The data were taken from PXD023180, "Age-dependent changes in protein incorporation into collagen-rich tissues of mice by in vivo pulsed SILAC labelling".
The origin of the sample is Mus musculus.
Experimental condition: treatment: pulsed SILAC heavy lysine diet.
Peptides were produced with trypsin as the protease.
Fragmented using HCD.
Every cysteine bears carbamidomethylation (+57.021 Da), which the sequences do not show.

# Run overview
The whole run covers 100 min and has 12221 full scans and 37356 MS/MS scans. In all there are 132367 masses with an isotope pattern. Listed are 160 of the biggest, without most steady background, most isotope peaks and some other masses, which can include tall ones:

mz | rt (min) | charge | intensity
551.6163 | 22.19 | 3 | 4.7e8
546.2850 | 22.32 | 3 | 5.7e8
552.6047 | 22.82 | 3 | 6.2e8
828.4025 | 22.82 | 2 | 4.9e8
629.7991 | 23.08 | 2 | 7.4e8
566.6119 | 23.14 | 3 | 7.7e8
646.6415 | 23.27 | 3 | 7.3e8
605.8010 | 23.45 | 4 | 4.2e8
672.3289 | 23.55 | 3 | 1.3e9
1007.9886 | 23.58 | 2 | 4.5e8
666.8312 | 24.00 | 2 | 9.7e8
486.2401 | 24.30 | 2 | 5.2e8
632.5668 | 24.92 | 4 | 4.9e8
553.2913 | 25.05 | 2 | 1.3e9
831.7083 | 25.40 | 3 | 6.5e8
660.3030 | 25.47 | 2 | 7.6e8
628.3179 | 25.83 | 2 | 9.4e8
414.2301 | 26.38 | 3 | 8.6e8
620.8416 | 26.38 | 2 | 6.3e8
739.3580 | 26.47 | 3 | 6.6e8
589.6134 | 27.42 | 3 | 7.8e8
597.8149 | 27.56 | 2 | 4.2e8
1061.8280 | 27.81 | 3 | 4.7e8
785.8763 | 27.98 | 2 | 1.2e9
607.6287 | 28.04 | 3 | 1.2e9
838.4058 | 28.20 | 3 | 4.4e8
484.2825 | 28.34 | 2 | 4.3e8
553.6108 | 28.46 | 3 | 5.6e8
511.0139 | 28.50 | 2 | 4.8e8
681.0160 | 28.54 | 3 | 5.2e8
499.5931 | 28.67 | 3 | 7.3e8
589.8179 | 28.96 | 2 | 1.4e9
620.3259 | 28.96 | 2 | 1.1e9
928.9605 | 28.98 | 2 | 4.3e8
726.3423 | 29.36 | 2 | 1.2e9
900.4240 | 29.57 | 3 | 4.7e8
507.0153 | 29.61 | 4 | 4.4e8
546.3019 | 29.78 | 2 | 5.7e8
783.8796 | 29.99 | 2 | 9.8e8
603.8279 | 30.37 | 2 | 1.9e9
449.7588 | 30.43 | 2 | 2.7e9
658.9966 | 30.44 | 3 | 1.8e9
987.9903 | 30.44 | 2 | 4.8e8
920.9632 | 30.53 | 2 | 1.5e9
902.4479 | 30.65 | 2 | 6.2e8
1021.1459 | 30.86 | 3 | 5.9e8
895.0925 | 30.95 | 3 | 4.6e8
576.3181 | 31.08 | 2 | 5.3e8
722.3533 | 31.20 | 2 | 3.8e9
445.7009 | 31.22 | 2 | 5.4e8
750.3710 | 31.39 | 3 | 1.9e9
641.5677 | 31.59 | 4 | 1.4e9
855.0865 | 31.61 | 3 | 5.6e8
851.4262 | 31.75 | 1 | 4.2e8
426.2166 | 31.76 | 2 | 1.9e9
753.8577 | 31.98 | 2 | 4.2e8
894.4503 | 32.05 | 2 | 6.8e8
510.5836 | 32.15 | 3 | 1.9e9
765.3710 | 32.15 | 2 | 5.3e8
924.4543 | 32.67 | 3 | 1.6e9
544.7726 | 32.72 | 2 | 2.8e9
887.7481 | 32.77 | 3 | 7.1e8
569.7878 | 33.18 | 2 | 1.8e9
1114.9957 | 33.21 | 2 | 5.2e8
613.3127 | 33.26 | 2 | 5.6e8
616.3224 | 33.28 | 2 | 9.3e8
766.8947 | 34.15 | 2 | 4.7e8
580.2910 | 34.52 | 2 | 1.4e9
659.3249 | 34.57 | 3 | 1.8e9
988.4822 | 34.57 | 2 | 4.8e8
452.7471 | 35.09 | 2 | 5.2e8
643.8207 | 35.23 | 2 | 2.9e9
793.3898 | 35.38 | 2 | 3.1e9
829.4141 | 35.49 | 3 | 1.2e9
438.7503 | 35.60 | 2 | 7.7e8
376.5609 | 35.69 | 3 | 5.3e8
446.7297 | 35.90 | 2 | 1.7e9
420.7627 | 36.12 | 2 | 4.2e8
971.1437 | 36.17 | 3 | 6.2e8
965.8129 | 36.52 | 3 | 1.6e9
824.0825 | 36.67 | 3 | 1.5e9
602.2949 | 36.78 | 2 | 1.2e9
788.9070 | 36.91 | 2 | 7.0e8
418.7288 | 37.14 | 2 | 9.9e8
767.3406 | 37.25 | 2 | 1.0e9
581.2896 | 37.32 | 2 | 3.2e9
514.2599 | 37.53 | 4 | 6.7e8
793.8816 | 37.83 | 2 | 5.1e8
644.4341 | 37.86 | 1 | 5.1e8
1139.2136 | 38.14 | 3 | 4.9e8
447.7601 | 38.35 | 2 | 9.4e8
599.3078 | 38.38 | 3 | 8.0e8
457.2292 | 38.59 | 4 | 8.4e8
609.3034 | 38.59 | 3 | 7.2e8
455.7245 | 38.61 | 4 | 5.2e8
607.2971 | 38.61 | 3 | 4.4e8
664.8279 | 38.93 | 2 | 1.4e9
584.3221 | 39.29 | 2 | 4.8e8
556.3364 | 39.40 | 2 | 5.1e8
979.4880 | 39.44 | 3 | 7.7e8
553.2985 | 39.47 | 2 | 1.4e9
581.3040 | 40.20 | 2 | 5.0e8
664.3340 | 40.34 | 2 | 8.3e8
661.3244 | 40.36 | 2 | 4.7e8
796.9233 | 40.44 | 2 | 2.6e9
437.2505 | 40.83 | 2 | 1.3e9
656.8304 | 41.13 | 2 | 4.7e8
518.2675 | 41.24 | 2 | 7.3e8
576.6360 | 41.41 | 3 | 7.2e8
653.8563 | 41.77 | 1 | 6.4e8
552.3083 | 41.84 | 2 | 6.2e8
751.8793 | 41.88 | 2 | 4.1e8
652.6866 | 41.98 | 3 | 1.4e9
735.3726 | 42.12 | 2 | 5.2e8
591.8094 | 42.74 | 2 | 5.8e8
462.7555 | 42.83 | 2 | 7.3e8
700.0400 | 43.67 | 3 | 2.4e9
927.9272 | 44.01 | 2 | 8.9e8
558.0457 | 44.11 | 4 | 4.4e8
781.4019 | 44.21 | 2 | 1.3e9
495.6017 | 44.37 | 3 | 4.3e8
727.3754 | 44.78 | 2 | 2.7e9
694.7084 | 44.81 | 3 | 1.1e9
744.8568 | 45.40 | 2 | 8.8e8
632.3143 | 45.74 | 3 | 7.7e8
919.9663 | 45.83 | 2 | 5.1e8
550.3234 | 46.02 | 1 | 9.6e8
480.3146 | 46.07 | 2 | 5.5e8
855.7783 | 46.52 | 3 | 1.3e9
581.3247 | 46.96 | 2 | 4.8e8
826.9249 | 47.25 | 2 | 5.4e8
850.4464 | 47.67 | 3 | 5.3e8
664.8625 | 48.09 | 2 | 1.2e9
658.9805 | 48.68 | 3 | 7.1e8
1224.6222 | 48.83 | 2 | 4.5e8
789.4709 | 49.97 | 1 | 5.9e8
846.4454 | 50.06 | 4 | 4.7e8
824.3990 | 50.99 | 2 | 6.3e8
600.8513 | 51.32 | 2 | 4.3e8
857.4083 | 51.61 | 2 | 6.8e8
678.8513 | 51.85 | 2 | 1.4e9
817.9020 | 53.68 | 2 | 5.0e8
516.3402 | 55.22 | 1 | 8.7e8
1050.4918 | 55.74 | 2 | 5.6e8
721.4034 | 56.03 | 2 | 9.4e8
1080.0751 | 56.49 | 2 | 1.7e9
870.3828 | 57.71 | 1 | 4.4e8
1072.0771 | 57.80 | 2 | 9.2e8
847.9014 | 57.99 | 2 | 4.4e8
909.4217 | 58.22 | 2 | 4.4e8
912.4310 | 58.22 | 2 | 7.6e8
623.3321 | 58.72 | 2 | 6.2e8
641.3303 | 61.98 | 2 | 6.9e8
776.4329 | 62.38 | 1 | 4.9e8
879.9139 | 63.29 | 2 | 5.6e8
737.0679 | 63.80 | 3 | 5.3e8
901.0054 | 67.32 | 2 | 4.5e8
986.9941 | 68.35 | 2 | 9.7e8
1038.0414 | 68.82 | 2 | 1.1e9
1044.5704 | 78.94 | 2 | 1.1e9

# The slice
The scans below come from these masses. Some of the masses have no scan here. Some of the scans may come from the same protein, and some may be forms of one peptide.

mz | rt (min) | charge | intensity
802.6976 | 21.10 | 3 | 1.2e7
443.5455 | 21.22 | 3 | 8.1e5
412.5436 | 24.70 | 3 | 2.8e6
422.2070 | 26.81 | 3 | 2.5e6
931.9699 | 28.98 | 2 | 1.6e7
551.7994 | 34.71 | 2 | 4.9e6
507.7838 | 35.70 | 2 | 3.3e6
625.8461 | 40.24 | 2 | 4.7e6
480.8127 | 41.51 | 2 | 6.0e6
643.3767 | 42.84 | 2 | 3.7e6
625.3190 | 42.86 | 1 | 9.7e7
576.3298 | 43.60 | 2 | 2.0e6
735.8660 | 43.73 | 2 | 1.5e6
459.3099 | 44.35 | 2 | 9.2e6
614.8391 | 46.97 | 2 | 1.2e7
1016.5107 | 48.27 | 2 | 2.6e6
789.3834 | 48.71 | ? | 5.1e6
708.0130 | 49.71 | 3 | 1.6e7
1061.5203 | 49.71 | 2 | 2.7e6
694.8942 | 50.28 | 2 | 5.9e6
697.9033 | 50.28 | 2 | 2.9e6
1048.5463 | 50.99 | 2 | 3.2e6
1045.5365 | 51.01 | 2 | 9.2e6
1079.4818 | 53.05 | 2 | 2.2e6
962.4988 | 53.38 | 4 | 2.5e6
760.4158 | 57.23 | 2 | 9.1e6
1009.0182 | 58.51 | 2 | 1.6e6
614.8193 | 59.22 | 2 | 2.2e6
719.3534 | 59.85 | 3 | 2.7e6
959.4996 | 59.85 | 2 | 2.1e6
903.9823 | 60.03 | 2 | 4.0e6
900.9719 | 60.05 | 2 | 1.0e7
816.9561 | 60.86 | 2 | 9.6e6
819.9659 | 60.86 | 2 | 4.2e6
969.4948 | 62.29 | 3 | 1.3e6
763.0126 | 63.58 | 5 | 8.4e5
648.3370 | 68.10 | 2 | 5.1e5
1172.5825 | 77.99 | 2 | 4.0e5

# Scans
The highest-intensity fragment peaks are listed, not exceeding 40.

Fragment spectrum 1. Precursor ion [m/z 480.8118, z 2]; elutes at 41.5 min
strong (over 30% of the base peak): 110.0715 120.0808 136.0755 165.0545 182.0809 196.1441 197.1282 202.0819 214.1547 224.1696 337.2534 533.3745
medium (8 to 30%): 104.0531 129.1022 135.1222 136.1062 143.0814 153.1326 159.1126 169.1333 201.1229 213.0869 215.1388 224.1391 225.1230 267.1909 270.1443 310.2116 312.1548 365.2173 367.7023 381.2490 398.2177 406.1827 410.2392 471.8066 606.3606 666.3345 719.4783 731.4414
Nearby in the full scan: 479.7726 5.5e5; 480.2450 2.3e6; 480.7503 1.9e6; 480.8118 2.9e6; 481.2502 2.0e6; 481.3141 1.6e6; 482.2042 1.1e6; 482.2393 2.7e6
Best hit: QLSVPVIAK(+6) (prob. 99%)
Identified fragments: {"y1-H2O": 135.1222, "y1-NH3": 136.1062, "y1": 153.1326, "a2": 214.1547, "b2-H2O": 224.1391, "y2": 224.1696, "b2-NH3": 225.1230, "y5++": 267.1909, "int(PVI)": 310.2116, "b3-NH3": 312.1548, "y3": 337.2534, "int(PVIA)": 381.2490, "b4-H2O": 410.2392, "precursor-H2O++": 471.8066, "y5": 533.3745, "b6-H2O": 606.3606, "y7": 719.4783}

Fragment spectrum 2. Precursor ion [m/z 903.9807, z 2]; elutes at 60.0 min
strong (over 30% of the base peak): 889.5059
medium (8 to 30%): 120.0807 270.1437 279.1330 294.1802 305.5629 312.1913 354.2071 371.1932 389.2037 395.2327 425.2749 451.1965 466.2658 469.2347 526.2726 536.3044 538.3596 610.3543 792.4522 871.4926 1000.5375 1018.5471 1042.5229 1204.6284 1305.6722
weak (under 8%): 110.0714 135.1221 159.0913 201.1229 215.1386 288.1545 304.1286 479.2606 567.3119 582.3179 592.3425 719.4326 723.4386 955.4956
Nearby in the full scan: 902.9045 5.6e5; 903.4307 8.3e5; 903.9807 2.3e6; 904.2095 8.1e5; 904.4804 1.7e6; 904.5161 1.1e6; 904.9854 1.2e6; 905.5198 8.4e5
Best hit: TSVTLTWEPPLLDGGSK(+6) (prob. 99%)
Identified fragments: {"y1-H2O": 135.1221, "Imm-W": 159.0913, "int(VT)": 201.1229, "int(TL)": 215.1386, "b3-H2O": 270.1437, "b3": 288.1545, "y4": 354.2071, "b4-H2O": 371.1932, "b4": 389.2037, "y5": 469.2347, "int(PPLLD)": 536.3044, "y6": 582.3179, "y8": 792.4522, "y9-H2O": 871.4926, "y9": 889.5059, "y10-H2O": 1000.5375, "y10": 1018.5471, "y11": 1204.6284, "y12": 1305.6722}

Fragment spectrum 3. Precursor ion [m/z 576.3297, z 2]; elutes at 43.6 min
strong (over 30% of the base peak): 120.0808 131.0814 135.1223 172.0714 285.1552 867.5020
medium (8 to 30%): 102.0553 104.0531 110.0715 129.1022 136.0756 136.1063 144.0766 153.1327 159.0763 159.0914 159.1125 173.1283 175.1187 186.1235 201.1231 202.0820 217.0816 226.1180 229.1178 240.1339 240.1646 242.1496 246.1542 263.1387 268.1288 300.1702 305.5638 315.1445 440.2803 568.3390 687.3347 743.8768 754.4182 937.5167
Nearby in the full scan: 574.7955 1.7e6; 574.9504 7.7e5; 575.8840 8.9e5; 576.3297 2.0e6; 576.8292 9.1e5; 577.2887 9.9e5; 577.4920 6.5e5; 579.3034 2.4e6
Best hit: NGILWQTVSK(+6) (prob. 99%)
Identified fragments: {"y1-H2O": 135.1223, "y1-NH3": 136.1063, "a2": 144.0766, "y1": 153.1327, "Imm-W": 159.0914, "b2": 172.0714, "y2": 240.1646, "b3-NH3": 268.1288, "b3": 285.1552, "y4": 440.2803, "y5": 568.3390, "y6": 754.4182, "y7": 867.5020}

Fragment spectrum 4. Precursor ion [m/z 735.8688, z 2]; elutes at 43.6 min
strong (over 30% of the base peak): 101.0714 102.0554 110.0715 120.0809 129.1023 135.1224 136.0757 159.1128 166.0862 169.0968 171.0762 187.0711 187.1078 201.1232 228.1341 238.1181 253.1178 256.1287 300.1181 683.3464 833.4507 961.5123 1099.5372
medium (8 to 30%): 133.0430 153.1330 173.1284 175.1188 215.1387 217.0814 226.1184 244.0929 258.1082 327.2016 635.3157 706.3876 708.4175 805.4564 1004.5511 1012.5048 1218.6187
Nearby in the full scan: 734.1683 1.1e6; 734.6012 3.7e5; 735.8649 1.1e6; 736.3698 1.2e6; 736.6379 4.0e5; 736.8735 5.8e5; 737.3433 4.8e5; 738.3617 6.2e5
Best hit: YRDTVVVQAGESF (prob. 75%)
Identified fragments: {"Imm-Q": 101.0714, "Imm-E": 102.0554, "Imm-F": 120.0809, "Imm-Y": 136.0757, "y1": 166.0862, "y2": 253.1178, "int(AGE)": 258.1082, "int(VVQ)": 327.2016, "b5": 635.3157, "a7": 805.4564, "b7": 833.4507, "b8": 961.5123, "b11": 1218.6187}

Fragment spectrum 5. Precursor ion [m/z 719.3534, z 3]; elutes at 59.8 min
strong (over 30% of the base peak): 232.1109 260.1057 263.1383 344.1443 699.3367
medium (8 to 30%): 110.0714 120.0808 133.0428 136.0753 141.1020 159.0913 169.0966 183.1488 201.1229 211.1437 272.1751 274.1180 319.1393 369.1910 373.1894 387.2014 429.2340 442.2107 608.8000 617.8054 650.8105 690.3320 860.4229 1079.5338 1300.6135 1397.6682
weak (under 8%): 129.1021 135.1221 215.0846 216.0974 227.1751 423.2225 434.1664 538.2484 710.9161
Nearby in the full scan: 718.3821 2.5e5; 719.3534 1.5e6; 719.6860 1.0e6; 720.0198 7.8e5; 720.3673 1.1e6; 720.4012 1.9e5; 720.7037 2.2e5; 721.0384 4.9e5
Best hit: CVLSWLPPLDDGGAKIDHY (prob. 90%)
Identified fragments: {"Imm-H": 110.0714, "a1": 133.0428, "Imm-Y": 136.0753, "Imm-W": 159.0913, "int(LP-CO)": 183.1488, "int(LS)": 201.1229, "int(LP)": 211.1437, "a2": 232.1109, "b2": 260.1057, "int(SW)": 274.1180, "y2": 319.1393, "int(LDD)": 344.1443, "int(LSW-H2O)": 369.1910, "b3": 373.1894, "int(LSW)": 387.2014, "int(PPLD)": 423.2225, "y3": 434.1664, "b4-H2O": 442.2107, "int(PPLDD)": 538.2484, "y12++": 650.8105, "y13-H2O++": 690.3320, "y13++": 699.3367, "y8": 860.4229, "y12": 1300.6135, "y13": 1397.6682}

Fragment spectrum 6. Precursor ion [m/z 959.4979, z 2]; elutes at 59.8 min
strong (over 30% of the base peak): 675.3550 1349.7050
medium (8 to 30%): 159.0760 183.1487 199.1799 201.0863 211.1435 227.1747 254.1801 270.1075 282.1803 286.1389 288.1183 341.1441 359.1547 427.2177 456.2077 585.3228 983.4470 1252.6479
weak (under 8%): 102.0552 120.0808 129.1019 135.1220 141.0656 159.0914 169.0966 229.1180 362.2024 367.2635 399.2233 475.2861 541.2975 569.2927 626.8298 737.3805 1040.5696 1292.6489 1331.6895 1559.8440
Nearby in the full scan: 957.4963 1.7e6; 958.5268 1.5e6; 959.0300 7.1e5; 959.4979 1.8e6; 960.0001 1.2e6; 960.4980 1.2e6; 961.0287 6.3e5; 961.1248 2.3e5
Best hit: ASEAPLPPDSLNIMDITK(+6) (prob. 99%)
Identified fragments: {"Imm-E": 102.0552, "y1-H2O": 135.1220, "b2-H2O": 141.0656, "b2": 159.0760, "int(AP)": 169.0966, "int(PL-CO)": 183.1487, "int(EA)": 201.0863, "int(PL)": 211.1435, "int(DI)": 229.1180, "y2": 254.1801, "b3-H2O": 270.1075, "int(APL)": 282.1803, "b3": 288.1183, "b4-H2O": 341.1441, "b4": 359.1547, "y3": 367.2635, "b5": 456.2077, "a6": 541.2975, "b6": 569.2927, "y11++": 626.8298, "y12++": 675.3550, "y9": 1040.5696, "y11": 1252.6479, "y12-H2O": 1331.6895, "y12": 1349.7050, "y14": 1559.8440}

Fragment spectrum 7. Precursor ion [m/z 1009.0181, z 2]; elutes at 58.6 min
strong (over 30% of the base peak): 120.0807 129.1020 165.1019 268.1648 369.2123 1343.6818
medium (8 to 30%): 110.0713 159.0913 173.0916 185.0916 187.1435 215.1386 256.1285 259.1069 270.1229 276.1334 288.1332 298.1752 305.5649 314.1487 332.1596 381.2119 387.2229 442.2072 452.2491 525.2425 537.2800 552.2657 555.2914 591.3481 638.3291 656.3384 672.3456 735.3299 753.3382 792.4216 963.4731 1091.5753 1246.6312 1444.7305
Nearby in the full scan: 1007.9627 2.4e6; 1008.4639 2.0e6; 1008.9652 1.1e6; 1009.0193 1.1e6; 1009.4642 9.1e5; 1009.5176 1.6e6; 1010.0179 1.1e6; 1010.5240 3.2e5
Best hit: ATLTWTPPLEDGGSPIKAY (prob. 90%)
Identified fragments: {"Imm-W": 159.0913, "b2": 173.0916, "int(SP)": 185.0916, "int(TL-CO)": 187.1435, "int(TL)": 215.1386, "b3-H2O": 268.1648, "int(TW-H2O)": 270.1229, "int(TW)": 288.1332, "int(SPI)": 298.1752, "b4-H2O": 369.2123, "y3": 381.2119, "b4": 387.2229, "int(PPLED)": 552.2657, "b5-H2O": 555.2914, "y5": 591.3481, "b6-H2O": 656.3384, "y13++": 672.3456, "y8": 792.4216, "y12": 1246.6312, "y13": 1343.6818, "y14": 1444.7305}

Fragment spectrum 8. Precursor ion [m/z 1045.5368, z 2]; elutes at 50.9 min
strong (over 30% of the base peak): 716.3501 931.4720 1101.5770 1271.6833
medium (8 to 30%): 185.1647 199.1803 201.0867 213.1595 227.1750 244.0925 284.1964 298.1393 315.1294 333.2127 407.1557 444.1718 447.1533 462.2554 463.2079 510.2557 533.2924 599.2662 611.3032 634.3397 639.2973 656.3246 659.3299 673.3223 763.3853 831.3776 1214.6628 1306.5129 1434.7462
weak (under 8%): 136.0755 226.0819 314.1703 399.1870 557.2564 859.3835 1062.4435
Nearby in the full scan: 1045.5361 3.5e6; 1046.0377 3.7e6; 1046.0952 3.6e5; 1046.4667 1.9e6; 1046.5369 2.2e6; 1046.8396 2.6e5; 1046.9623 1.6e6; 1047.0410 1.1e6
Best hit: VLAENEYGIGLPAETAESVK (prob. 99%)
Identified fragments: {"Imm-Y": 136.0755, "a2": 185.1647, "int(AE)": 201.0867, "b2": 213.1595, "int(EN-H2O)": 226.0819, "int(EN)": 244.0925, "b3": 284.1964, "int(PAE)": 298.1393, "int(LAE)": 314.1703, "int(AEN)": 315.1294, "y3": 333.2127, "int(PAET)": 399.1870, "int(NEY)": 407.1557, "int(AENE)": 444.1718, "y4": 462.2554, "b5-NH3": 510.2557, "y5": 533.2924, "int(PAETAE)": 599.2662, "y6": 634.3397, "b6-NH3": 639.2973, "b6": 656.3246, "y7": 763.3853, "b8-NH3": 859.3835, "y9": 931.4720, "y11": 1101.5770, "y12": 1214.6628, "y13": 1271.6833, "y14": 1434.7462}

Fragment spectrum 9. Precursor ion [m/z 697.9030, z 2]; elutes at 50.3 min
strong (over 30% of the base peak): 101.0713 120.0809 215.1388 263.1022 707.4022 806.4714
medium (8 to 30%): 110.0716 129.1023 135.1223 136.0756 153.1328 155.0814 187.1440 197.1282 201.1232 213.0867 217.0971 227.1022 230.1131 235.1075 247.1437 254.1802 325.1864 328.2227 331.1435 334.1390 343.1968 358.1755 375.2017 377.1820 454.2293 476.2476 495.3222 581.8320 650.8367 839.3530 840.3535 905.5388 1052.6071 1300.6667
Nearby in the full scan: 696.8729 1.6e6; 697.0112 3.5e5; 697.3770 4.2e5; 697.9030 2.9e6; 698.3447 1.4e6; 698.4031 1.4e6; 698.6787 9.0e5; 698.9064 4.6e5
Best hit: ITQFVVPDLQTK(+6) (prob. 99%)
Identified fragments: {"Imm-Q": 101.0713, "Imm-F": 120.0809, "y1-H2O": 135.1223, "y1": 153.1328, "a2": 187.1440, "b2-H2O": 197.1282, "int(PD)": 213.0867, "b2": 215.1388, "int(TQ)": 230.1131, "int(FV)": 247.1437, "y2": 254.1802, "b3-H2O": 325.1864, "b3": 343.1968, "int(QFV)": 375.2017, "int(TQF)": 377.1820, "int(PDLQ)": 454.2293, "int(TQFV)": 476.2476, "y4": 495.3222, "y10-H2O++": 581.8320, "y6": 707.4022, "y7": 806.4714, "y8": 905.5388, "y9": 1052.6071}

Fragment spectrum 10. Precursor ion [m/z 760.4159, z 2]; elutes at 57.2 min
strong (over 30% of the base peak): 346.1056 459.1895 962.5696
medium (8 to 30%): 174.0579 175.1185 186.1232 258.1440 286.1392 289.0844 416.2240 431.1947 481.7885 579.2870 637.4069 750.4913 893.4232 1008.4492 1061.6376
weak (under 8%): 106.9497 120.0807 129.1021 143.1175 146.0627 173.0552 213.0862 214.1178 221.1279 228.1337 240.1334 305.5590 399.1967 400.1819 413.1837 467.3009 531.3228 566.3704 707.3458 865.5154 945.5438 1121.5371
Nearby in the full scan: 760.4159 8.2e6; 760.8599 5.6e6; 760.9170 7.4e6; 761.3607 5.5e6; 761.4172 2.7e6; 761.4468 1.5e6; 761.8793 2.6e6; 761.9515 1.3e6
Best hit: NVTDSLDLTTLSIK (prob. 30%)
Identified fragments: {"y1-H2O": 129.1021, "a2": 186.1232, "b2": 214.1178}

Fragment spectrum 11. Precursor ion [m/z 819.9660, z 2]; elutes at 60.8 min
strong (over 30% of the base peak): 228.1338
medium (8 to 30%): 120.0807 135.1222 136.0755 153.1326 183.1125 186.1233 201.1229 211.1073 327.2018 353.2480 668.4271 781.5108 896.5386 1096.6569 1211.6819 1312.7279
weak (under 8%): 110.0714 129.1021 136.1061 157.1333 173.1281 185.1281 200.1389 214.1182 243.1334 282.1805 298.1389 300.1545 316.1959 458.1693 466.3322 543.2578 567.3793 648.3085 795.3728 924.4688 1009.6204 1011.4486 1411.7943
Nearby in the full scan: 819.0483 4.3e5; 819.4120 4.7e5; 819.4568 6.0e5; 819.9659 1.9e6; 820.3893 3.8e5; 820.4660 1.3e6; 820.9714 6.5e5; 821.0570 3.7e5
Best hit: INVTDSLDLTTLSIK(+6) (prob. 99%)
Identified fragments: {"y1-H2O": 135.1222, "y1-NH3": 136.1061, "y1": 153.1326, "int(VT-CO)": 173.1281, "int(VT-H2O)": 183.1125, "int(NV-CO)": 186.1233, "a2": 200.1389, "int(VT)": 201.1229, "b2-NH3": 211.1073, "int(NV)": 214.1182, "b2": 228.1338, "b3": 327.2018, "y3": 353.2480, "y4": 466.3322, "y5": 567.3793, "y6": 668.4271, "y7": 781.5108, "y8": 896.5386, "y9": 1009.6204, "y10": 1096.6569, "y11": 1211.6819, "y12": 1312.7279, "y13": 1411.7943}

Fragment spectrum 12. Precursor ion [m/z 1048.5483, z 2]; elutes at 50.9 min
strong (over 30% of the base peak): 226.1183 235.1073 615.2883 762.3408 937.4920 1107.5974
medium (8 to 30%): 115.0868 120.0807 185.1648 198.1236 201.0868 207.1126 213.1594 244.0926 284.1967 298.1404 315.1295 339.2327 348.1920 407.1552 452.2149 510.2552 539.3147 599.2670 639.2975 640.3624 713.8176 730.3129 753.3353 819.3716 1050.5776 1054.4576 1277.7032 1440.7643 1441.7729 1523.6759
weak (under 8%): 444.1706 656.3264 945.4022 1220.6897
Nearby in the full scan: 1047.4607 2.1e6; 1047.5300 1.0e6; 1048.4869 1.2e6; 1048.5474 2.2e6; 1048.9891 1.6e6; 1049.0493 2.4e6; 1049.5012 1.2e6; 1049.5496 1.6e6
Compared with scan 8, this peptide measures about 6.02 Da heavier. Shared peaks include that scan's b2, b3 and b6. Shifted by that mass: scan 8's y3 to 339.2327, y5 to 539.3147, y6 to 640.3624, y9 to 937.4920, y11 to 1107.5974.
Best hit: VLAENEYGIGLPAETAESVK(+6) (prob. 99%)
Identified fragments: {"a2": 185.1648, "b2": 213.1594, "b3": 284.1967, "int(PAE)": 298.1404, "int(AEN)": 315.1295, "y3": 339.2327, "int(NEY)": 407.1552, "int(AENE)": 444.1706, "b5-NH3": 510.2552, "y5": 539.3147, "int(PAETAE)": 599.2670, "b6-NH3": 639.2975, "y6": 640.3624, "b6": 656.3264, "y9": 937.4920, "y10": 1050.5776, "y11": 1107.5974, "y12": 1220.6897, "y13": 1277.7032, "y14": 1440.7643, "y14 iso1": 1441.7729}

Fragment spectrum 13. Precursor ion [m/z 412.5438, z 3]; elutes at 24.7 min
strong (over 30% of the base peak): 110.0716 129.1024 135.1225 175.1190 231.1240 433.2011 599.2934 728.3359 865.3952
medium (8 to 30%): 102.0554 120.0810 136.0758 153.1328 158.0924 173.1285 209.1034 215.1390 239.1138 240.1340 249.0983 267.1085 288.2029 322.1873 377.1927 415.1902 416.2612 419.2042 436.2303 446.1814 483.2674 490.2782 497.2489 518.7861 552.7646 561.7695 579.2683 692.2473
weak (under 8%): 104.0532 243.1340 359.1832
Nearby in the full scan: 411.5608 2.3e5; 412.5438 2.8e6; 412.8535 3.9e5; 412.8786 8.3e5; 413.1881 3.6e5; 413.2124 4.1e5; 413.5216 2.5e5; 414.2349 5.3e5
Best hit: LEKHEYNFR (prob. 99%)
Identified fragments: {"Imm-E": 102.0554, "Imm-H": 110.0716, "Imm-F": 120.0810, "Imm-Y": 136.0758, "y1-NH3": 158.0924, "y1": 175.1190, "a2": 215.1390, "int(HE-CO)": 239.1138, "b2": 243.1340, "int(HE-H2O)": 249.0983, "int(HE)": 267.1085, "y2": 322.1873, "y3-NH3": 419.2042, "y6++": 433.2011, "y3": 436.2303, "b4-H2O": 490.2782, "y7++": 497.2489, "y8-H2O++": 552.7646, "y8++": 561.7695, "y4": 599.2934, "y5": 728.3359, "y6": 865.3952}

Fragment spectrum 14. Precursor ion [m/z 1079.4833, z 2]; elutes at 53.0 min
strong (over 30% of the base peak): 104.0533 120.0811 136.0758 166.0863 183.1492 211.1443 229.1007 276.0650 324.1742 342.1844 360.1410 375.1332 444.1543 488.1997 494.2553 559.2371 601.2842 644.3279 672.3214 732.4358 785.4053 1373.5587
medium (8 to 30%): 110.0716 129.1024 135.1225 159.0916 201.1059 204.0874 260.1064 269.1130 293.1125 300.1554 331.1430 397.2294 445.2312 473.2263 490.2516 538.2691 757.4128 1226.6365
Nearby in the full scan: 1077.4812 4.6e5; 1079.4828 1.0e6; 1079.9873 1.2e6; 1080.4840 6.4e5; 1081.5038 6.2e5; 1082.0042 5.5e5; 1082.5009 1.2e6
Best hit: CDVSVGEWTMCTPPTGINK(+6) (prob. 60%)
Identified fragments: {"Imm-M": 104.0533, "y1-H2O": 135.1225, "Imm-W": 159.0916, "b2": 276.0650, "b3": 375.1332, "b4-H2O": 444.1543, "y7": 732.4358}

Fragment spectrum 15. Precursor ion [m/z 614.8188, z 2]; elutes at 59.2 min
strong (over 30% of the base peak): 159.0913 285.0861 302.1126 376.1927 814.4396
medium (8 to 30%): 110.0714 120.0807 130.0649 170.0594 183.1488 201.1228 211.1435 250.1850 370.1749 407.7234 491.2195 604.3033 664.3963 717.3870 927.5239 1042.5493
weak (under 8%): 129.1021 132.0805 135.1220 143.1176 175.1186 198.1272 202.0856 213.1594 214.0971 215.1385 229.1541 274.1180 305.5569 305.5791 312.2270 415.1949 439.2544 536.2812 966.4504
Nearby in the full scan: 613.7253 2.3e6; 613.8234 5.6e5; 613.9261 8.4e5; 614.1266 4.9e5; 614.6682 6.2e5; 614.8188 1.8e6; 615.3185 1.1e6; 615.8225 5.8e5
Best hit: WDLPLIDGGSR (prob. 99%)
Identified fragments: {"Imm-W": 159.0913, "y1": 175.1186, "int(LP-CO)": 183.1488, "int(LP)": 211.1435, "a2": 274.1180, "b2": 302.1126, "y4": 376.1927, "y8++": 407.7234, "b3": 415.1949, "int(DLPL)": 439.2544, "y5": 491.2195, "y6": 604.3033, "y7": 717.3870, "y8": 814.4396, "y9": 927.5239, "y10": 1042.5493}

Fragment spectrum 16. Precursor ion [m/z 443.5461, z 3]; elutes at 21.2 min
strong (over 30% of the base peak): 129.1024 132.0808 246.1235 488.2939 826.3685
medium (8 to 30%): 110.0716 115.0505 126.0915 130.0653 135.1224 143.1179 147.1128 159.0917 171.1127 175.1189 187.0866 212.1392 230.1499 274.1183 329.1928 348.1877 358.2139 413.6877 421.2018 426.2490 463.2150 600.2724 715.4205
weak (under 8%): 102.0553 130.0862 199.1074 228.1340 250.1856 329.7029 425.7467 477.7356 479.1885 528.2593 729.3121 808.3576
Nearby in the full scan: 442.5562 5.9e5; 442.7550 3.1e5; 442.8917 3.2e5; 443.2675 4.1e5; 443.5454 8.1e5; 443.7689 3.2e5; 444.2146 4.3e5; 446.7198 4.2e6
Best hit: SWTKPEHDGGSK (prob. 99%)
Identified fragments: {"Imm-E": 102.0553, "Imm-H": 110.0716, "y1-H2O": 129.1024, "y1-NH3": 130.0862, "y1": 147.1128, "Imm-W": 159.0917, "a2": 246.1235, "b2": 274.1183, "y4": 348.1877, "y8++": 413.6877, "y5": 463.2150, "y9++": 477.7356, "int(PEHD)": 479.1885, "y10++": 528.2593, "y6": 600.2724, "y7": 729.3121, "y8-H2O": 808.3576, "y8": 826.3685}

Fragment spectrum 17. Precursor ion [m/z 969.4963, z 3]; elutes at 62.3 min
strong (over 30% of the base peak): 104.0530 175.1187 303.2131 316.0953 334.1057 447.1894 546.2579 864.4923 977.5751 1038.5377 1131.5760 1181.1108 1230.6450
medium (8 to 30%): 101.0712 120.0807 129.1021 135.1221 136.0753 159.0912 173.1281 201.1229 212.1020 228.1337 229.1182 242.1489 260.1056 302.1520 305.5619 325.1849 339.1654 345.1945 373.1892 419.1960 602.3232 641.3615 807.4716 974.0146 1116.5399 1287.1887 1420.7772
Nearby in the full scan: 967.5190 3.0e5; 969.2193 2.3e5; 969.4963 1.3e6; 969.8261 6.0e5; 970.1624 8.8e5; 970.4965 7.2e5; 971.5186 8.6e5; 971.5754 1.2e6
Best hit: DSMIVVWERPASDGGSEILGYVLEKR (prob. 99%)
Identified fragments: {"Imm-M": 104.0530, "Imm-Y": 136.0753, "Imm-W": 159.0912, "y1": 175.1187, "y2": 303.2131, "b3-H2O": 316.0953, "b3": 334.1057, "a4": 419.1960, "b4": 447.1894, "b5": 546.2579, "y6": 807.4716, "y7": 864.4923, "y18++": 974.0146, "y8": 977.5751, "y19++": 1038.5377, "b9": 1116.5399, "y20++": 1131.5760, "y21++": 1181.1108, "y22++": 1230.6450, "y23++": 1287.1887, "y13": 1420.7772}

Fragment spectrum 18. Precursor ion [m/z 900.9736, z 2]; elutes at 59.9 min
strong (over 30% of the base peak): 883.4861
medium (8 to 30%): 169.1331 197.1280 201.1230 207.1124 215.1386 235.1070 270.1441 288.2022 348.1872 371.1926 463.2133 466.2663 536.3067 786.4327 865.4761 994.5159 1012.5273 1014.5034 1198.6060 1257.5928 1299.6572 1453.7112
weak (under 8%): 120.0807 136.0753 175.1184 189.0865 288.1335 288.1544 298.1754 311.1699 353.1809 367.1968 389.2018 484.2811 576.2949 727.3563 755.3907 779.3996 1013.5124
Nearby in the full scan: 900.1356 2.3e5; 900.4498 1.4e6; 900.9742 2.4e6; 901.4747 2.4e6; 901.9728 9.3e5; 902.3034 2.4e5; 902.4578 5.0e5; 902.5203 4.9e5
Against scan 2, the neutral mass is about 6.01 Da lighter. Recurring here: that scan's b3 and b4. Shifted by that mass: scan 2's y4 to 348.1872, y5 to 463.2133, y6 to 576.2949, y8 to 786.4327, y9 to 883.4861.
Best hit: TSVTLTWEPPLLDGGSK (prob. 99%)
Identified fragments: {"b2": 189.0865, "int(TL-H2O)": 197.1280, "int(VT)": 201.1230, "int(TL)": 215.1386, "b3-H2O": 270.1441, "int(TW)": 288.1335, "b3": 288.1544, "y4": 348.1872, "b4-H2O": 371.1926, "b4": 389.2018, "y5": 463.2133, "int(PPLLD)": 536.3067, "y6": 576.2949, "y8": 786.4327, "y9-H2O": 865.4761, "y9": 883.4861, "y10-H2O": 994.5159, "y10": 1012.5273, "y11": 1198.6060, "y12": 1299.6572}

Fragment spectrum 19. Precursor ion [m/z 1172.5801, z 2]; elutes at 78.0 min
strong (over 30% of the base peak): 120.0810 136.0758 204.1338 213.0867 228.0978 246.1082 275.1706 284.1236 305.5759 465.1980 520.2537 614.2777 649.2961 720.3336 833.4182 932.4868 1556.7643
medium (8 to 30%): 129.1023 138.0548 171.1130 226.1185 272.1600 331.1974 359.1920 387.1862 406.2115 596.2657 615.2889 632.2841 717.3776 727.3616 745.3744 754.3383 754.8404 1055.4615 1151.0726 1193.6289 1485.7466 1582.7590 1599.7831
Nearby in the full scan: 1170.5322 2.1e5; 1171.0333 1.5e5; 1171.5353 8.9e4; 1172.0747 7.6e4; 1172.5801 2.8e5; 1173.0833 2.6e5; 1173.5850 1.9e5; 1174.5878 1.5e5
Best hit: STGLTDGIAYEFR(cit)VIAENMAGK (prob. 90%)
Identified fragments: {"Imm-F": 120.0810, "y1-H2O": 129.1023, "Imm-Y": 136.0758, "int(GL)": 171.1130, "y2": 204.1338, "b3-H2O": 228.0978, "b3": 246.1082, "int(TGL)": 272.1600, "y3": 275.1706, "a4": 331.1974, "b4": 359.1920, "int(GLTD)": 387.1862, "y4": 406.2115, "y5": 520.2537, "b7-H2O": 614.2777, "b7": 632.2841, "y6": 649.2961, "a8": 717.3776, "y7": 720.3336, "b8-H2O": 727.3616, "b8": 745.3744, "y8": 833.4182, "y9": 932.4868, "y14-NH3": 1582.7590, "y14": 1599.7831}

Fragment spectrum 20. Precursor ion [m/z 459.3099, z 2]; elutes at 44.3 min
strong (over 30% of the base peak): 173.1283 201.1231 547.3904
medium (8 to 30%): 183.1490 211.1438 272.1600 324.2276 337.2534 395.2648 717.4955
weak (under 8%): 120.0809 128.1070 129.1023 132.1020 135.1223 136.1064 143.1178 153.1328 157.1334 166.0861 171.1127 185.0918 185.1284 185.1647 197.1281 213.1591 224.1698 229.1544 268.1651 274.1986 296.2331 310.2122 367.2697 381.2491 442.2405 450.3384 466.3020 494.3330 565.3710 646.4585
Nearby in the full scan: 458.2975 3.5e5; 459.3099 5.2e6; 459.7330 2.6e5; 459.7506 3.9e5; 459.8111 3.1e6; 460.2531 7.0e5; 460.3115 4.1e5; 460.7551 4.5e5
Best hit: SLAVPIIAK(+6) (prob. 99%)
Identified fragments: {"y1-H2O": 135.1223, "y1-NH3": 136.1064, "int(AV-CO)": 143.1178, "y1": 153.1328, "int(LA-CO)": 157.1334, "int(AV)": 171.1127, "a2": 173.1283, "int(PI-CO)": 183.1490, "int(LA)": 185.1284, "int(VP)": 197.1281, "b2": 201.1231, "int(PI)": 211.1438, "y2": 224.1698, "int(AVP)": 268.1651, "b3": 272.1600, "y5++": 274.1986, "int(VPI)": 310.2122, "int(PII)": 324.2276, "y3": 337.2534, "int(LAVP)": 381.2491, "int(PIIA)": 395.2648, "y4": 450.3384, "y5": 547.3904, "y6": 646.4585, "y7": 717.4955}

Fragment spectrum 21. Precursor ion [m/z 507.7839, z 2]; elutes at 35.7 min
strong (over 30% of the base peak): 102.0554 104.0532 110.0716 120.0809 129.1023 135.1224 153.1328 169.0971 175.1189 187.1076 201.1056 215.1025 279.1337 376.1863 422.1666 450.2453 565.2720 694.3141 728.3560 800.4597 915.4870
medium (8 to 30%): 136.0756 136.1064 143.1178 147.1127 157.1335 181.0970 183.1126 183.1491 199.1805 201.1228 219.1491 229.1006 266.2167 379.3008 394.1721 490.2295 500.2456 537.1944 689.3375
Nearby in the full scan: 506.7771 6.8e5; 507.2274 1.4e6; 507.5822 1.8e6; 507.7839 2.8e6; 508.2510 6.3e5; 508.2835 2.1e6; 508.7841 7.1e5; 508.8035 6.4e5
Best hit: VDSGNYILK(+6) (prob. 99%)
Identified fragments: {"y1-H2O": 135.1224, "Imm-Y": 136.0756, "y1-NH3": 136.1064, "y1": 153.1328, "a2": 187.1076, "b2": 215.1025, "y2": 266.2167, "y3": 379.3008, "int(SGNY)": 422.1666, "y7": 800.4597, "y8": 915.4870}

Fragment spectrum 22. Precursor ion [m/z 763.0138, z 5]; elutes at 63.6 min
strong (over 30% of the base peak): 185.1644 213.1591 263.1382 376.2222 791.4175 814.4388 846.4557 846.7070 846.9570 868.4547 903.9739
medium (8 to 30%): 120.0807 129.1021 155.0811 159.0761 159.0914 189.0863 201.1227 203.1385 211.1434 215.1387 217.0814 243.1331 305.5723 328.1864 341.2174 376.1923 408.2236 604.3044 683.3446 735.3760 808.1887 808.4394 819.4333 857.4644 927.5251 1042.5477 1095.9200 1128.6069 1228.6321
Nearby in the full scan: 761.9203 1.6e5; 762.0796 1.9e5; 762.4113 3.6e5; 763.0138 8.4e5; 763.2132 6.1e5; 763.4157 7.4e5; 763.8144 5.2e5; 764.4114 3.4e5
Relative to scan 15, this peptide measures about 2582.41 Da heavier. Recurring here: that scan's y4, y6, y8, y9 and y10.
Best hit: VLDTPGPVLNLRPTDITKDSVTLHWDLPLIDGGSR (prob. 90%)
Identified fragments: {"Imm-W": 159.0914, "a2": 185.1644, "b2": 213.1591, "b3": 328.1864, "int(LNL)": 341.2174, "y4": 376.1923, "y6": 604.3044, "y12++": 683.3446, "y8": 814.4388, "y9": 927.5251, "y10": 1042.5477, "y30+++": 1095.9200, "y11": 1228.6321}

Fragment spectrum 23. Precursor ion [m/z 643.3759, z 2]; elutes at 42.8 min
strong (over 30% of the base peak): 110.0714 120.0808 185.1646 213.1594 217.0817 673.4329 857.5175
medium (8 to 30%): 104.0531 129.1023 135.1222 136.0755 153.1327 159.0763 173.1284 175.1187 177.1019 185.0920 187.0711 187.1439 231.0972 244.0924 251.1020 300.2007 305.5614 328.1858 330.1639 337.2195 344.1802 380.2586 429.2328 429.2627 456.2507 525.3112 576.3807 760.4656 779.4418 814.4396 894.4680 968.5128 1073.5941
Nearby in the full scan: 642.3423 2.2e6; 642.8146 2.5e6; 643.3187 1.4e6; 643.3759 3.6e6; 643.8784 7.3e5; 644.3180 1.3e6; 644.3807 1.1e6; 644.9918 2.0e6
Best hit: VLDTPSPPVNLK(+6) (prob. 99%)
Identified fragments: {"y1-H2O": 135.1222, "y1": 153.1327, "int(PS)": 185.0920, "a2": 185.1646, "b2": 213.1594, "int(DT)": 217.0817, "b3": 328.1858, "int(LDT)": 330.1639, "y6++": 337.2195, "y3": 380.2586, "b4": 429.2328, "y8++": 429.2627, "y5": 576.3807, "y6": 673.4329, "y7": 760.4656, "y8": 857.5175, "y10": 1073.5941}

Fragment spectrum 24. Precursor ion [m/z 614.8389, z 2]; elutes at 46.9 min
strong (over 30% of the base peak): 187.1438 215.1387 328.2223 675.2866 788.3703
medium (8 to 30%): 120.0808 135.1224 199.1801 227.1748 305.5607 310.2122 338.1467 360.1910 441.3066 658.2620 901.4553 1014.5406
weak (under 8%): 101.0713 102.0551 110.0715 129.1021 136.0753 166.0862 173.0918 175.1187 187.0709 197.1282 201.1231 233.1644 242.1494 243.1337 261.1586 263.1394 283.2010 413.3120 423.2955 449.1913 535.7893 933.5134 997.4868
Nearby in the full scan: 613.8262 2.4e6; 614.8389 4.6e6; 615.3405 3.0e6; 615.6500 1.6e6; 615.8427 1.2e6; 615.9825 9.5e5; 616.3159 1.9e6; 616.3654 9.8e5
Best hit: TLLIIPECNR (prob. 99%)
Identified fragments: {"Imm-E": 102.0551, "y1": 175.1187, "a2": 187.1438, "b2-H2O": 197.1282, "int(LL-CO)": 199.1801, "b2": 215.1387, "int(LL)": 227.1748, "b3-H2O": 310.2122, "b3": 328.2223, "y5++": 338.1467, "a4": 413.3120, "b4-H2O": 423.2955, "b4": 441.3066, "y3": 449.1913, "y5-NH3": 658.2620, "y5": 675.2866, "y6": 788.3703, "y7": 901.4553, "y8": 1014.5406}

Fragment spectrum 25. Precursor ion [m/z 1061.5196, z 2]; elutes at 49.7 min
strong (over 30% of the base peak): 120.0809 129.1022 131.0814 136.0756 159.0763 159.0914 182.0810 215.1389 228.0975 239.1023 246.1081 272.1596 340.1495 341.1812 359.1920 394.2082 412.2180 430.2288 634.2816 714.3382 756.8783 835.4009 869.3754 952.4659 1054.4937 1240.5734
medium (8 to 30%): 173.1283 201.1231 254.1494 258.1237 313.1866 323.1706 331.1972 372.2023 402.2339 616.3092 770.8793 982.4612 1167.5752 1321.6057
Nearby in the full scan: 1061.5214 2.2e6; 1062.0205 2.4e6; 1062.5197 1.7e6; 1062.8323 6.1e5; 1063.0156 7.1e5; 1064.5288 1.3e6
Best hit: SASLAWGKPHYDGGLEITGY (prob. 99%)
Identified fragments: {"a2": 131.0814, "Imm-Y": 136.0756, "b2": 159.0763, "Imm-W": 159.0914, "int(SL-CO)": 173.1283, "y1": 182.0810, "int(SL)": 201.1231, "int(IT)": 215.1389, "b3-H2O": 228.0975, "y2": 239.1023, "b3": 246.1081, "int(ASL-H2O)": 254.1494, "int(AW)": 258.1237, "int(ASL)": 272.1596, "a4": 331.1972, "y3": 340.1495, "b4-H2O": 341.1812, "b4": 359.1920, "int(WGK)": 372.2023, "a5": 402.2339, "b5-H2O": 412.2180, "b5": 430.2288, "b6": 616.3092, "b14++": 714.3382, "b15++": 770.8793, "b16++": 835.4009, "y12": 1321.6057}

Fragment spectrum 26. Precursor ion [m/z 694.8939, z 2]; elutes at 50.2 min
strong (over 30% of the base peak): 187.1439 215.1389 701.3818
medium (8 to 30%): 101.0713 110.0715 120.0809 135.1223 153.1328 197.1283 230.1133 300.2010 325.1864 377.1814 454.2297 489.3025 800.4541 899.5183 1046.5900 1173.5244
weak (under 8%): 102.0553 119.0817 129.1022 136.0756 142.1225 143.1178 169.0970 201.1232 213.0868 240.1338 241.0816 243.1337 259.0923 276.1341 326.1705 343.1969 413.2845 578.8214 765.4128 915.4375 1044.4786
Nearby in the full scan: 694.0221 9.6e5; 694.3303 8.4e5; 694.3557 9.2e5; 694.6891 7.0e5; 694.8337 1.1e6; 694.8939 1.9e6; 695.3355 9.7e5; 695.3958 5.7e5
Against scan 9, this peptide measures about 6.02 Da lighter. Shared peaks include scan 9's b2 and b3. Moved by the same mass: that scan's y4 to 489.3025, y6 to 701.3818, y7 to 800.4541, y8 to 899.5183, y9 to 1046.5900.
Best hit: ITQFVVPDLQTK (prob. 99%)
Identified fragments: {"Imm-Q": 101.0713, "Imm-F": 120.0809, "y1-H2O": 129.1022, "a2": 187.1439, "b2-H2O": 197.1283, "int(PD)": 213.0868, "b2": 215.1389, "int(TQ)": 230.1133, "int(QF)": 276.1341, "b3-H2O": 325.1864, "b3-NH3": 326.1705, "b3": 343.1969, "int(TQF)": 377.1814, "int(PDLQ)": 454.2297, "y4": 489.3025, "y10-H2O++": 578.8214, "y6": 701.3818, "y7": 800.4541, "y8": 899.5183, "y9": 1046.5900}

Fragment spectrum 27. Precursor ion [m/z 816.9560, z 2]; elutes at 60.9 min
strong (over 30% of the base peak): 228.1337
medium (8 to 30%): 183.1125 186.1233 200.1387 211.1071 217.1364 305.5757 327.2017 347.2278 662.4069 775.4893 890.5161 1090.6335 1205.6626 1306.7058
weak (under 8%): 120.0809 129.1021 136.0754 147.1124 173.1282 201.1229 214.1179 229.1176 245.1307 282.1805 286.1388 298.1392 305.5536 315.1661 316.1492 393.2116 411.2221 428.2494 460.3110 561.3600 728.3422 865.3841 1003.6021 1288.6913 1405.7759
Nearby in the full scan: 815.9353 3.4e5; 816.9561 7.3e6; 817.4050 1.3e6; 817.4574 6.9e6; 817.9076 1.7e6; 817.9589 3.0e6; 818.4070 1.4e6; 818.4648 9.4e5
Compared with scan 11, the neutral mass is about 6.02 Da lighter. Recurring here: scan 11's b2 and b3. Shifted by that mass: that scan's y1 to 147.1124, y3 to 347.2278, y4 to 460.3110, y5 to 561.3600, y6 to 662.4069.
Best hit: INVTDSLDLTTLSIK (prob. 99%)
Identified fragments: {"y1-H2O": 129.1021, "y1": 147.1124, "int(VT-CO)": 173.1282, "int(VT-H2O)": 183.1125, "int(NV-CO)": 186.1233, "a2": 200.1387, "int(VT)": 201.1229, "b2-NH3": 211.1071, "int(NV)": 214.1179, "b2": 228.1337, "int(LD)": 229.1176, "int(VTD-H2O)": 298.1392, "int(NVT)": 315.1661, "int(VTD)": 316.1492, "b3": 327.2017, "y3": 347.2278, "b4-NH3": 411.2221, "b4": 428.2494, "y4": 460.3110, "y5": 561.3600, "y6": 662.4069, "y7": 775.4893, "y8": 890.5161, "y9": 1003.6021, "y10": 1090.6335, "y11": 1205.6626, "y12-H2O": 1288.6913, "y12": 1306.7058, "y13": 1405.7759}

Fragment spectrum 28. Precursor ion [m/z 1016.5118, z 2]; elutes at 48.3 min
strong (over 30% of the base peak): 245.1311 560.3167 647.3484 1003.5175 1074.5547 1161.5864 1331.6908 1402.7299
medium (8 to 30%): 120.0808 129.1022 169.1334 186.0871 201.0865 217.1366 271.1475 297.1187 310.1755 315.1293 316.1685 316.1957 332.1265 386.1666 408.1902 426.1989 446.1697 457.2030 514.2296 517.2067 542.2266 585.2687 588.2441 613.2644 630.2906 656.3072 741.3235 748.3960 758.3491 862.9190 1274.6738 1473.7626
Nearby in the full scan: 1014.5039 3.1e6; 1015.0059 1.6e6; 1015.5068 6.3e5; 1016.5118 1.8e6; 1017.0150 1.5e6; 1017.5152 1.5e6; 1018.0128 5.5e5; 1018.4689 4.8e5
Best hit: IMAENAAGISAPSATSPFYK(+6) (prob. 99%)
Identified fragments: {"Imm-F": 120.0808, "int(NA)": 186.0871, "int(AE)": 201.0865, "a2": 217.1366, "b2": 245.1311, "int(AEN-H2O)": 297.1187, "int(AEN)": 315.1293, "b3": 316.1685, "y2": 316.1957, "int(MAE)": 332.1265, "int(AENA)": 386.1666, "int(PFY)": 408.1902, "int(MAEN)": 446.1697, "b5-NH3": 542.2266, "y4": 560.3167, "b6-NH3": 613.2644, "b6": 630.2906, "y5": 647.3484, "b8-NH3": 741.3235, "y6": 748.3960, "b8": 758.3491, "y9": 1003.5175, "y10": 1074.5547, "y11": 1161.5864, "y12": 1274.6738, "y13": 1331.6908, "y14": 1402.7299, "y15": 1473.7626}

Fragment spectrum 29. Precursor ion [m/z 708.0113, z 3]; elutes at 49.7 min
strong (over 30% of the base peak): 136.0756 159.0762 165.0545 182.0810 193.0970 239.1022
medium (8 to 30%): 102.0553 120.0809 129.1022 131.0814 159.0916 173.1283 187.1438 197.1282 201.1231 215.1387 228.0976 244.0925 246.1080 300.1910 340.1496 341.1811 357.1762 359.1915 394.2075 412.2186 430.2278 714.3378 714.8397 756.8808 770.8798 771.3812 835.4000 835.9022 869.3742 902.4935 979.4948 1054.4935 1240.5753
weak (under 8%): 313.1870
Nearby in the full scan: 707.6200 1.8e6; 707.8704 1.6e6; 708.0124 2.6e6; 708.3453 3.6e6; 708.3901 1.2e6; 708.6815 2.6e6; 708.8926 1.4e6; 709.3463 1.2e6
The same neutral mass as scan 25, in a different charge state and at about the same time. Recurring here: that scan's b4, b5, b14++, b15++, b16++, y1, y2 and y3.
Best hit: SASLAWGKPHYDGGLEITGY (prob. 99%)
Identified fragments: {"Imm-E": 102.0553, "a2": 131.0814, "Imm-Y": 136.0756, "b2": 159.0762, "Imm-W": 159.0916, "int(SL-CO)": 173.1283, "y1": 182.0810, "int(IT-CO)": 187.1438, "int(IT-H2O)": 197.1282, "int(SL)": 201.1231, "int(IT)": 215.1387, "b3-H2O": 228.0976, "y2": 239.1022, "b3": 246.1080, "y3": 340.1496, "b4-H2O": 341.1811, "int(GGLE)": 357.1762, "b4": 359.1915, "b5-H2O": 412.2186, "b5": 430.2278, "b14++": 714.3378, "b14++ iso1": 714.8397, "b15++": 770.8798, "b15++ iso1": 771.3812, "b16++": 835.4000, "b16++ iso1": 835.9022}

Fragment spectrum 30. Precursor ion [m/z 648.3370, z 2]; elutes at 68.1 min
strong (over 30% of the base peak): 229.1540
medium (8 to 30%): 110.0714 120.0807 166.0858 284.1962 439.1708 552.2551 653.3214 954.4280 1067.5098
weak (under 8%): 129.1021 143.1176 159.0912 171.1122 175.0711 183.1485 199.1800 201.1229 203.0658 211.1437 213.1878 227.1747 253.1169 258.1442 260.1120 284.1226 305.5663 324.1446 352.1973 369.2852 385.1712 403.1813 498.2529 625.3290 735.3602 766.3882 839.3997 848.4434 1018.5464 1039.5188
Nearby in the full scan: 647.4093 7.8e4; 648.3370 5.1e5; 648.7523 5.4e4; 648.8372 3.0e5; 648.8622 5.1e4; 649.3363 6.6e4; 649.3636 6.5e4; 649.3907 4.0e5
Best hit: DSVTLHWDLPL (prob. 99%)
Identified fragments: {"Imm-H": 110.0714, "Imm-W": 159.0912, "a2": 175.0711, "int(VT)": 201.1229, "b2": 203.0658, "y2-H2O": 211.1437, "y2": 229.1540, "b3-H2O": 284.1226, "int(HW)": 324.1446, "int(TLH)": 352.1973, "b4-H2O": 385.1712, "b4": 403.1813, "int(HWD)": 439.1708, "b5-H2O": 498.2529, "int(LHWD)": 552.2551, "y5-H2O": 625.3290, "b6": 653.3214, "b7": 839.3997, "b8": 954.4280, "a9": 1039.5188, "b9": 1067.5098}

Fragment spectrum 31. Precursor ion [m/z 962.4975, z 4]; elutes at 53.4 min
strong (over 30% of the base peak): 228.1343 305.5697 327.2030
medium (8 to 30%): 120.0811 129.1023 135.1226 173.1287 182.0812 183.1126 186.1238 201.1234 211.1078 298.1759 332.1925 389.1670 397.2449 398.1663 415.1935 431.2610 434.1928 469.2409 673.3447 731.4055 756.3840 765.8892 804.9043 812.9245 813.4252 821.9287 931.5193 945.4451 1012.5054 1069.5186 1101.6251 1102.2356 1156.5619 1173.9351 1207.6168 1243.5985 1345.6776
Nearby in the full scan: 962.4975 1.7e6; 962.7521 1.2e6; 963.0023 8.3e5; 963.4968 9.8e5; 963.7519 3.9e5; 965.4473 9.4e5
Best hit: INVTDSLDLTTLSIKETHKDDGGQYGITVSNVVGQK selected as M+1 (prob. 50%); else INVTDSLDLTTLSIKETHKDDGGQ(deam)YGITVSNVVGQK (prob. 10%)
Either deamidation, or the instrument picked a heavier isotope.
Identified fragments for the first candidate: {"y1-H2O": 129.1023, "b2-NH3": 211.1078, "b2": 228.1343, "b3": 327.2030, "y3": 332.1925, "y4": 431.2610, "y7": 731.4055, "y9": 931.5193, "y11": 1101.6251, "y33+++": 1173.9351}

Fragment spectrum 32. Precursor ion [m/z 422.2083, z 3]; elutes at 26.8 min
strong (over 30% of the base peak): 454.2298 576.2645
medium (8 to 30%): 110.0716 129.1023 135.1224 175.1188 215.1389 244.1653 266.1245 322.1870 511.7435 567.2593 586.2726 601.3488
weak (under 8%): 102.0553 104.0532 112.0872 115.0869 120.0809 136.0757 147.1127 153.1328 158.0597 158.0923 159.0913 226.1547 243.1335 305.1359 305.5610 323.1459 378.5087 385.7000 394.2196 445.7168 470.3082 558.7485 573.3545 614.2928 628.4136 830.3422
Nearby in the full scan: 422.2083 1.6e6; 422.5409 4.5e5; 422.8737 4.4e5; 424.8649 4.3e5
Best hit: LEDHRYEFR (prob. 99%)
Identified fragments: {"Imm-E": 102.0553, "Imm-H": 110.0716, "Imm-R-NH3": 112.0872, "Imm-F": 120.0809, "Imm-Y": 136.0757, "y1-NH3": 158.0923, "y1": 175.1188, "a2": 215.1389, "b2": 243.1335, "y2": 322.1870, "y5++": 385.7000, "y6-NH3++": 445.7168, "y6++": 454.2298, "y7++": 511.7435, "y8-H2O++": 567.2593, "y8++": 576.2645, "int(HRYE)": 586.2726, "y4": 614.2928}

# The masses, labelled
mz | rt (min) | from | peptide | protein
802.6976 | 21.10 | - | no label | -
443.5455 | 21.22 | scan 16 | SWTKPEHDGGSK | Ttn
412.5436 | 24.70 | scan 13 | LEKHEYNFR | Ttn
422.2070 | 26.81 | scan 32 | LEDHRYEFR | Ttn
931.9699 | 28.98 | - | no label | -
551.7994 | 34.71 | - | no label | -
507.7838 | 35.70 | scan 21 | VDSGNYILK(+6) | Ttn
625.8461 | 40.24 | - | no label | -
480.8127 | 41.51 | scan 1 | QLSVPVIAK(+6) | Ttn
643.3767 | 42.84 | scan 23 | VLDTPSPPVNLK(+6) | Ttn
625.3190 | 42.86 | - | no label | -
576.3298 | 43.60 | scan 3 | NGILWQTVSK(+6) | Ttn
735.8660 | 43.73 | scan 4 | YRDTVVVQAGESF (uncertain) | Ttn, if the peptide is right
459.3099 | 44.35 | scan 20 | SLAVPIIAK(+6) | Ttn
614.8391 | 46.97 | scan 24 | TLLIIPECNR | Ttn
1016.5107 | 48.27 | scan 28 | IMAENAAGISAPSATSPFYK(+6) | Ttn
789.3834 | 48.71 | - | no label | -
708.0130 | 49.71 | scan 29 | SASLAWGKPHYDGGLEITGY | Ttn
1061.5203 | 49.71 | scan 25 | SASLAWGKPHYDGGLEITGY | Ttn
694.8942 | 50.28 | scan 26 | ITQFVVPDLQTK | Ttn
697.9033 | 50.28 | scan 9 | ITQFVVPDLQTK(+6) | Ttn
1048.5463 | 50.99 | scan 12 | VLAENEYGIGLPAETAESVK(+6) | Ttn
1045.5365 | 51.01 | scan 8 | VLAENEYGIGLPAETAESVK | Ttn
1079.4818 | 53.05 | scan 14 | CDVSVGEWTMCTPPTGINK(+6) (uncertain) | Ttn, if the peptide is right
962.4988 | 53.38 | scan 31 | INVTDSLDLTTLSIKETHKDDGGQYGITVSNVVGQK selected as M+1 (only a guess) | Ttn, if the peptide is right
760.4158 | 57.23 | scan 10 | NVTDSLDLTTLSIK (only a guess) | Ttn, if the peptide is right
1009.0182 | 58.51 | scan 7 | ATLTWTPPLEDGGSPIKAY | Ttn
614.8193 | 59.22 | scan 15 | WDLPLIDGGSR | Ttn
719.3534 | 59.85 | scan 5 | CVLSWLPPLDDGGAKIDHY | Ttn
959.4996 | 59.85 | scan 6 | ASEAPLPPDSLNIMDITK(+6) | Ttn
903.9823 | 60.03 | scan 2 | TSVTLTWEPPLLDGGSK(+6) | Ttn
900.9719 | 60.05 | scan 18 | TSVTLTWEPPLLDGGSK | Ttn
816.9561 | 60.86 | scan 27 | INVTDSLDLTTLSIK | Ttn
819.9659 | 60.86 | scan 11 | INVTDSLDLTTLSIK(+6) | Ttn
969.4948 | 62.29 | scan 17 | DSMIVVWERPASDGGSEILGYVLEKR | Ttn
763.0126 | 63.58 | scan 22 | VLDTPGPVLNLRPTDITKDSVTLHWDLPLIDGGSR | Ttn
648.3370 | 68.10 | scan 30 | DSVTLHWDLPL | Ttn
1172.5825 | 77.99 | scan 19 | STGLTDGIAYEFR(cit)VIAENMAGK | Ttn

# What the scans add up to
- Scans 1, 2, 3, 5, 6, 7, 8, 9, 11, 12, 13, 15, 16, 17, 18, 19, 20, 21, 22, 23, 24, 25, 26, 27, 28, 29, 30 and 32: 23 peptides of Titin (Ttn, A2ASS6). These scans cover residues 22278-22296, 22477-22496, 22519-22530, 22619-22628, 22653-22687, 22750-22767, 23090-23099, 23109-23130, 23361-23379, 23518-23537, 23755-23771, 23814-23833, 23923-23931, 24293-24301, 24398-24406, 24540-24565, 24693-24701, 24819-24830, 24939-24950, 25005-25013 and 25065-25079 of its 35213 residues. Scans 4, 10, 14 and 31 may belong here too.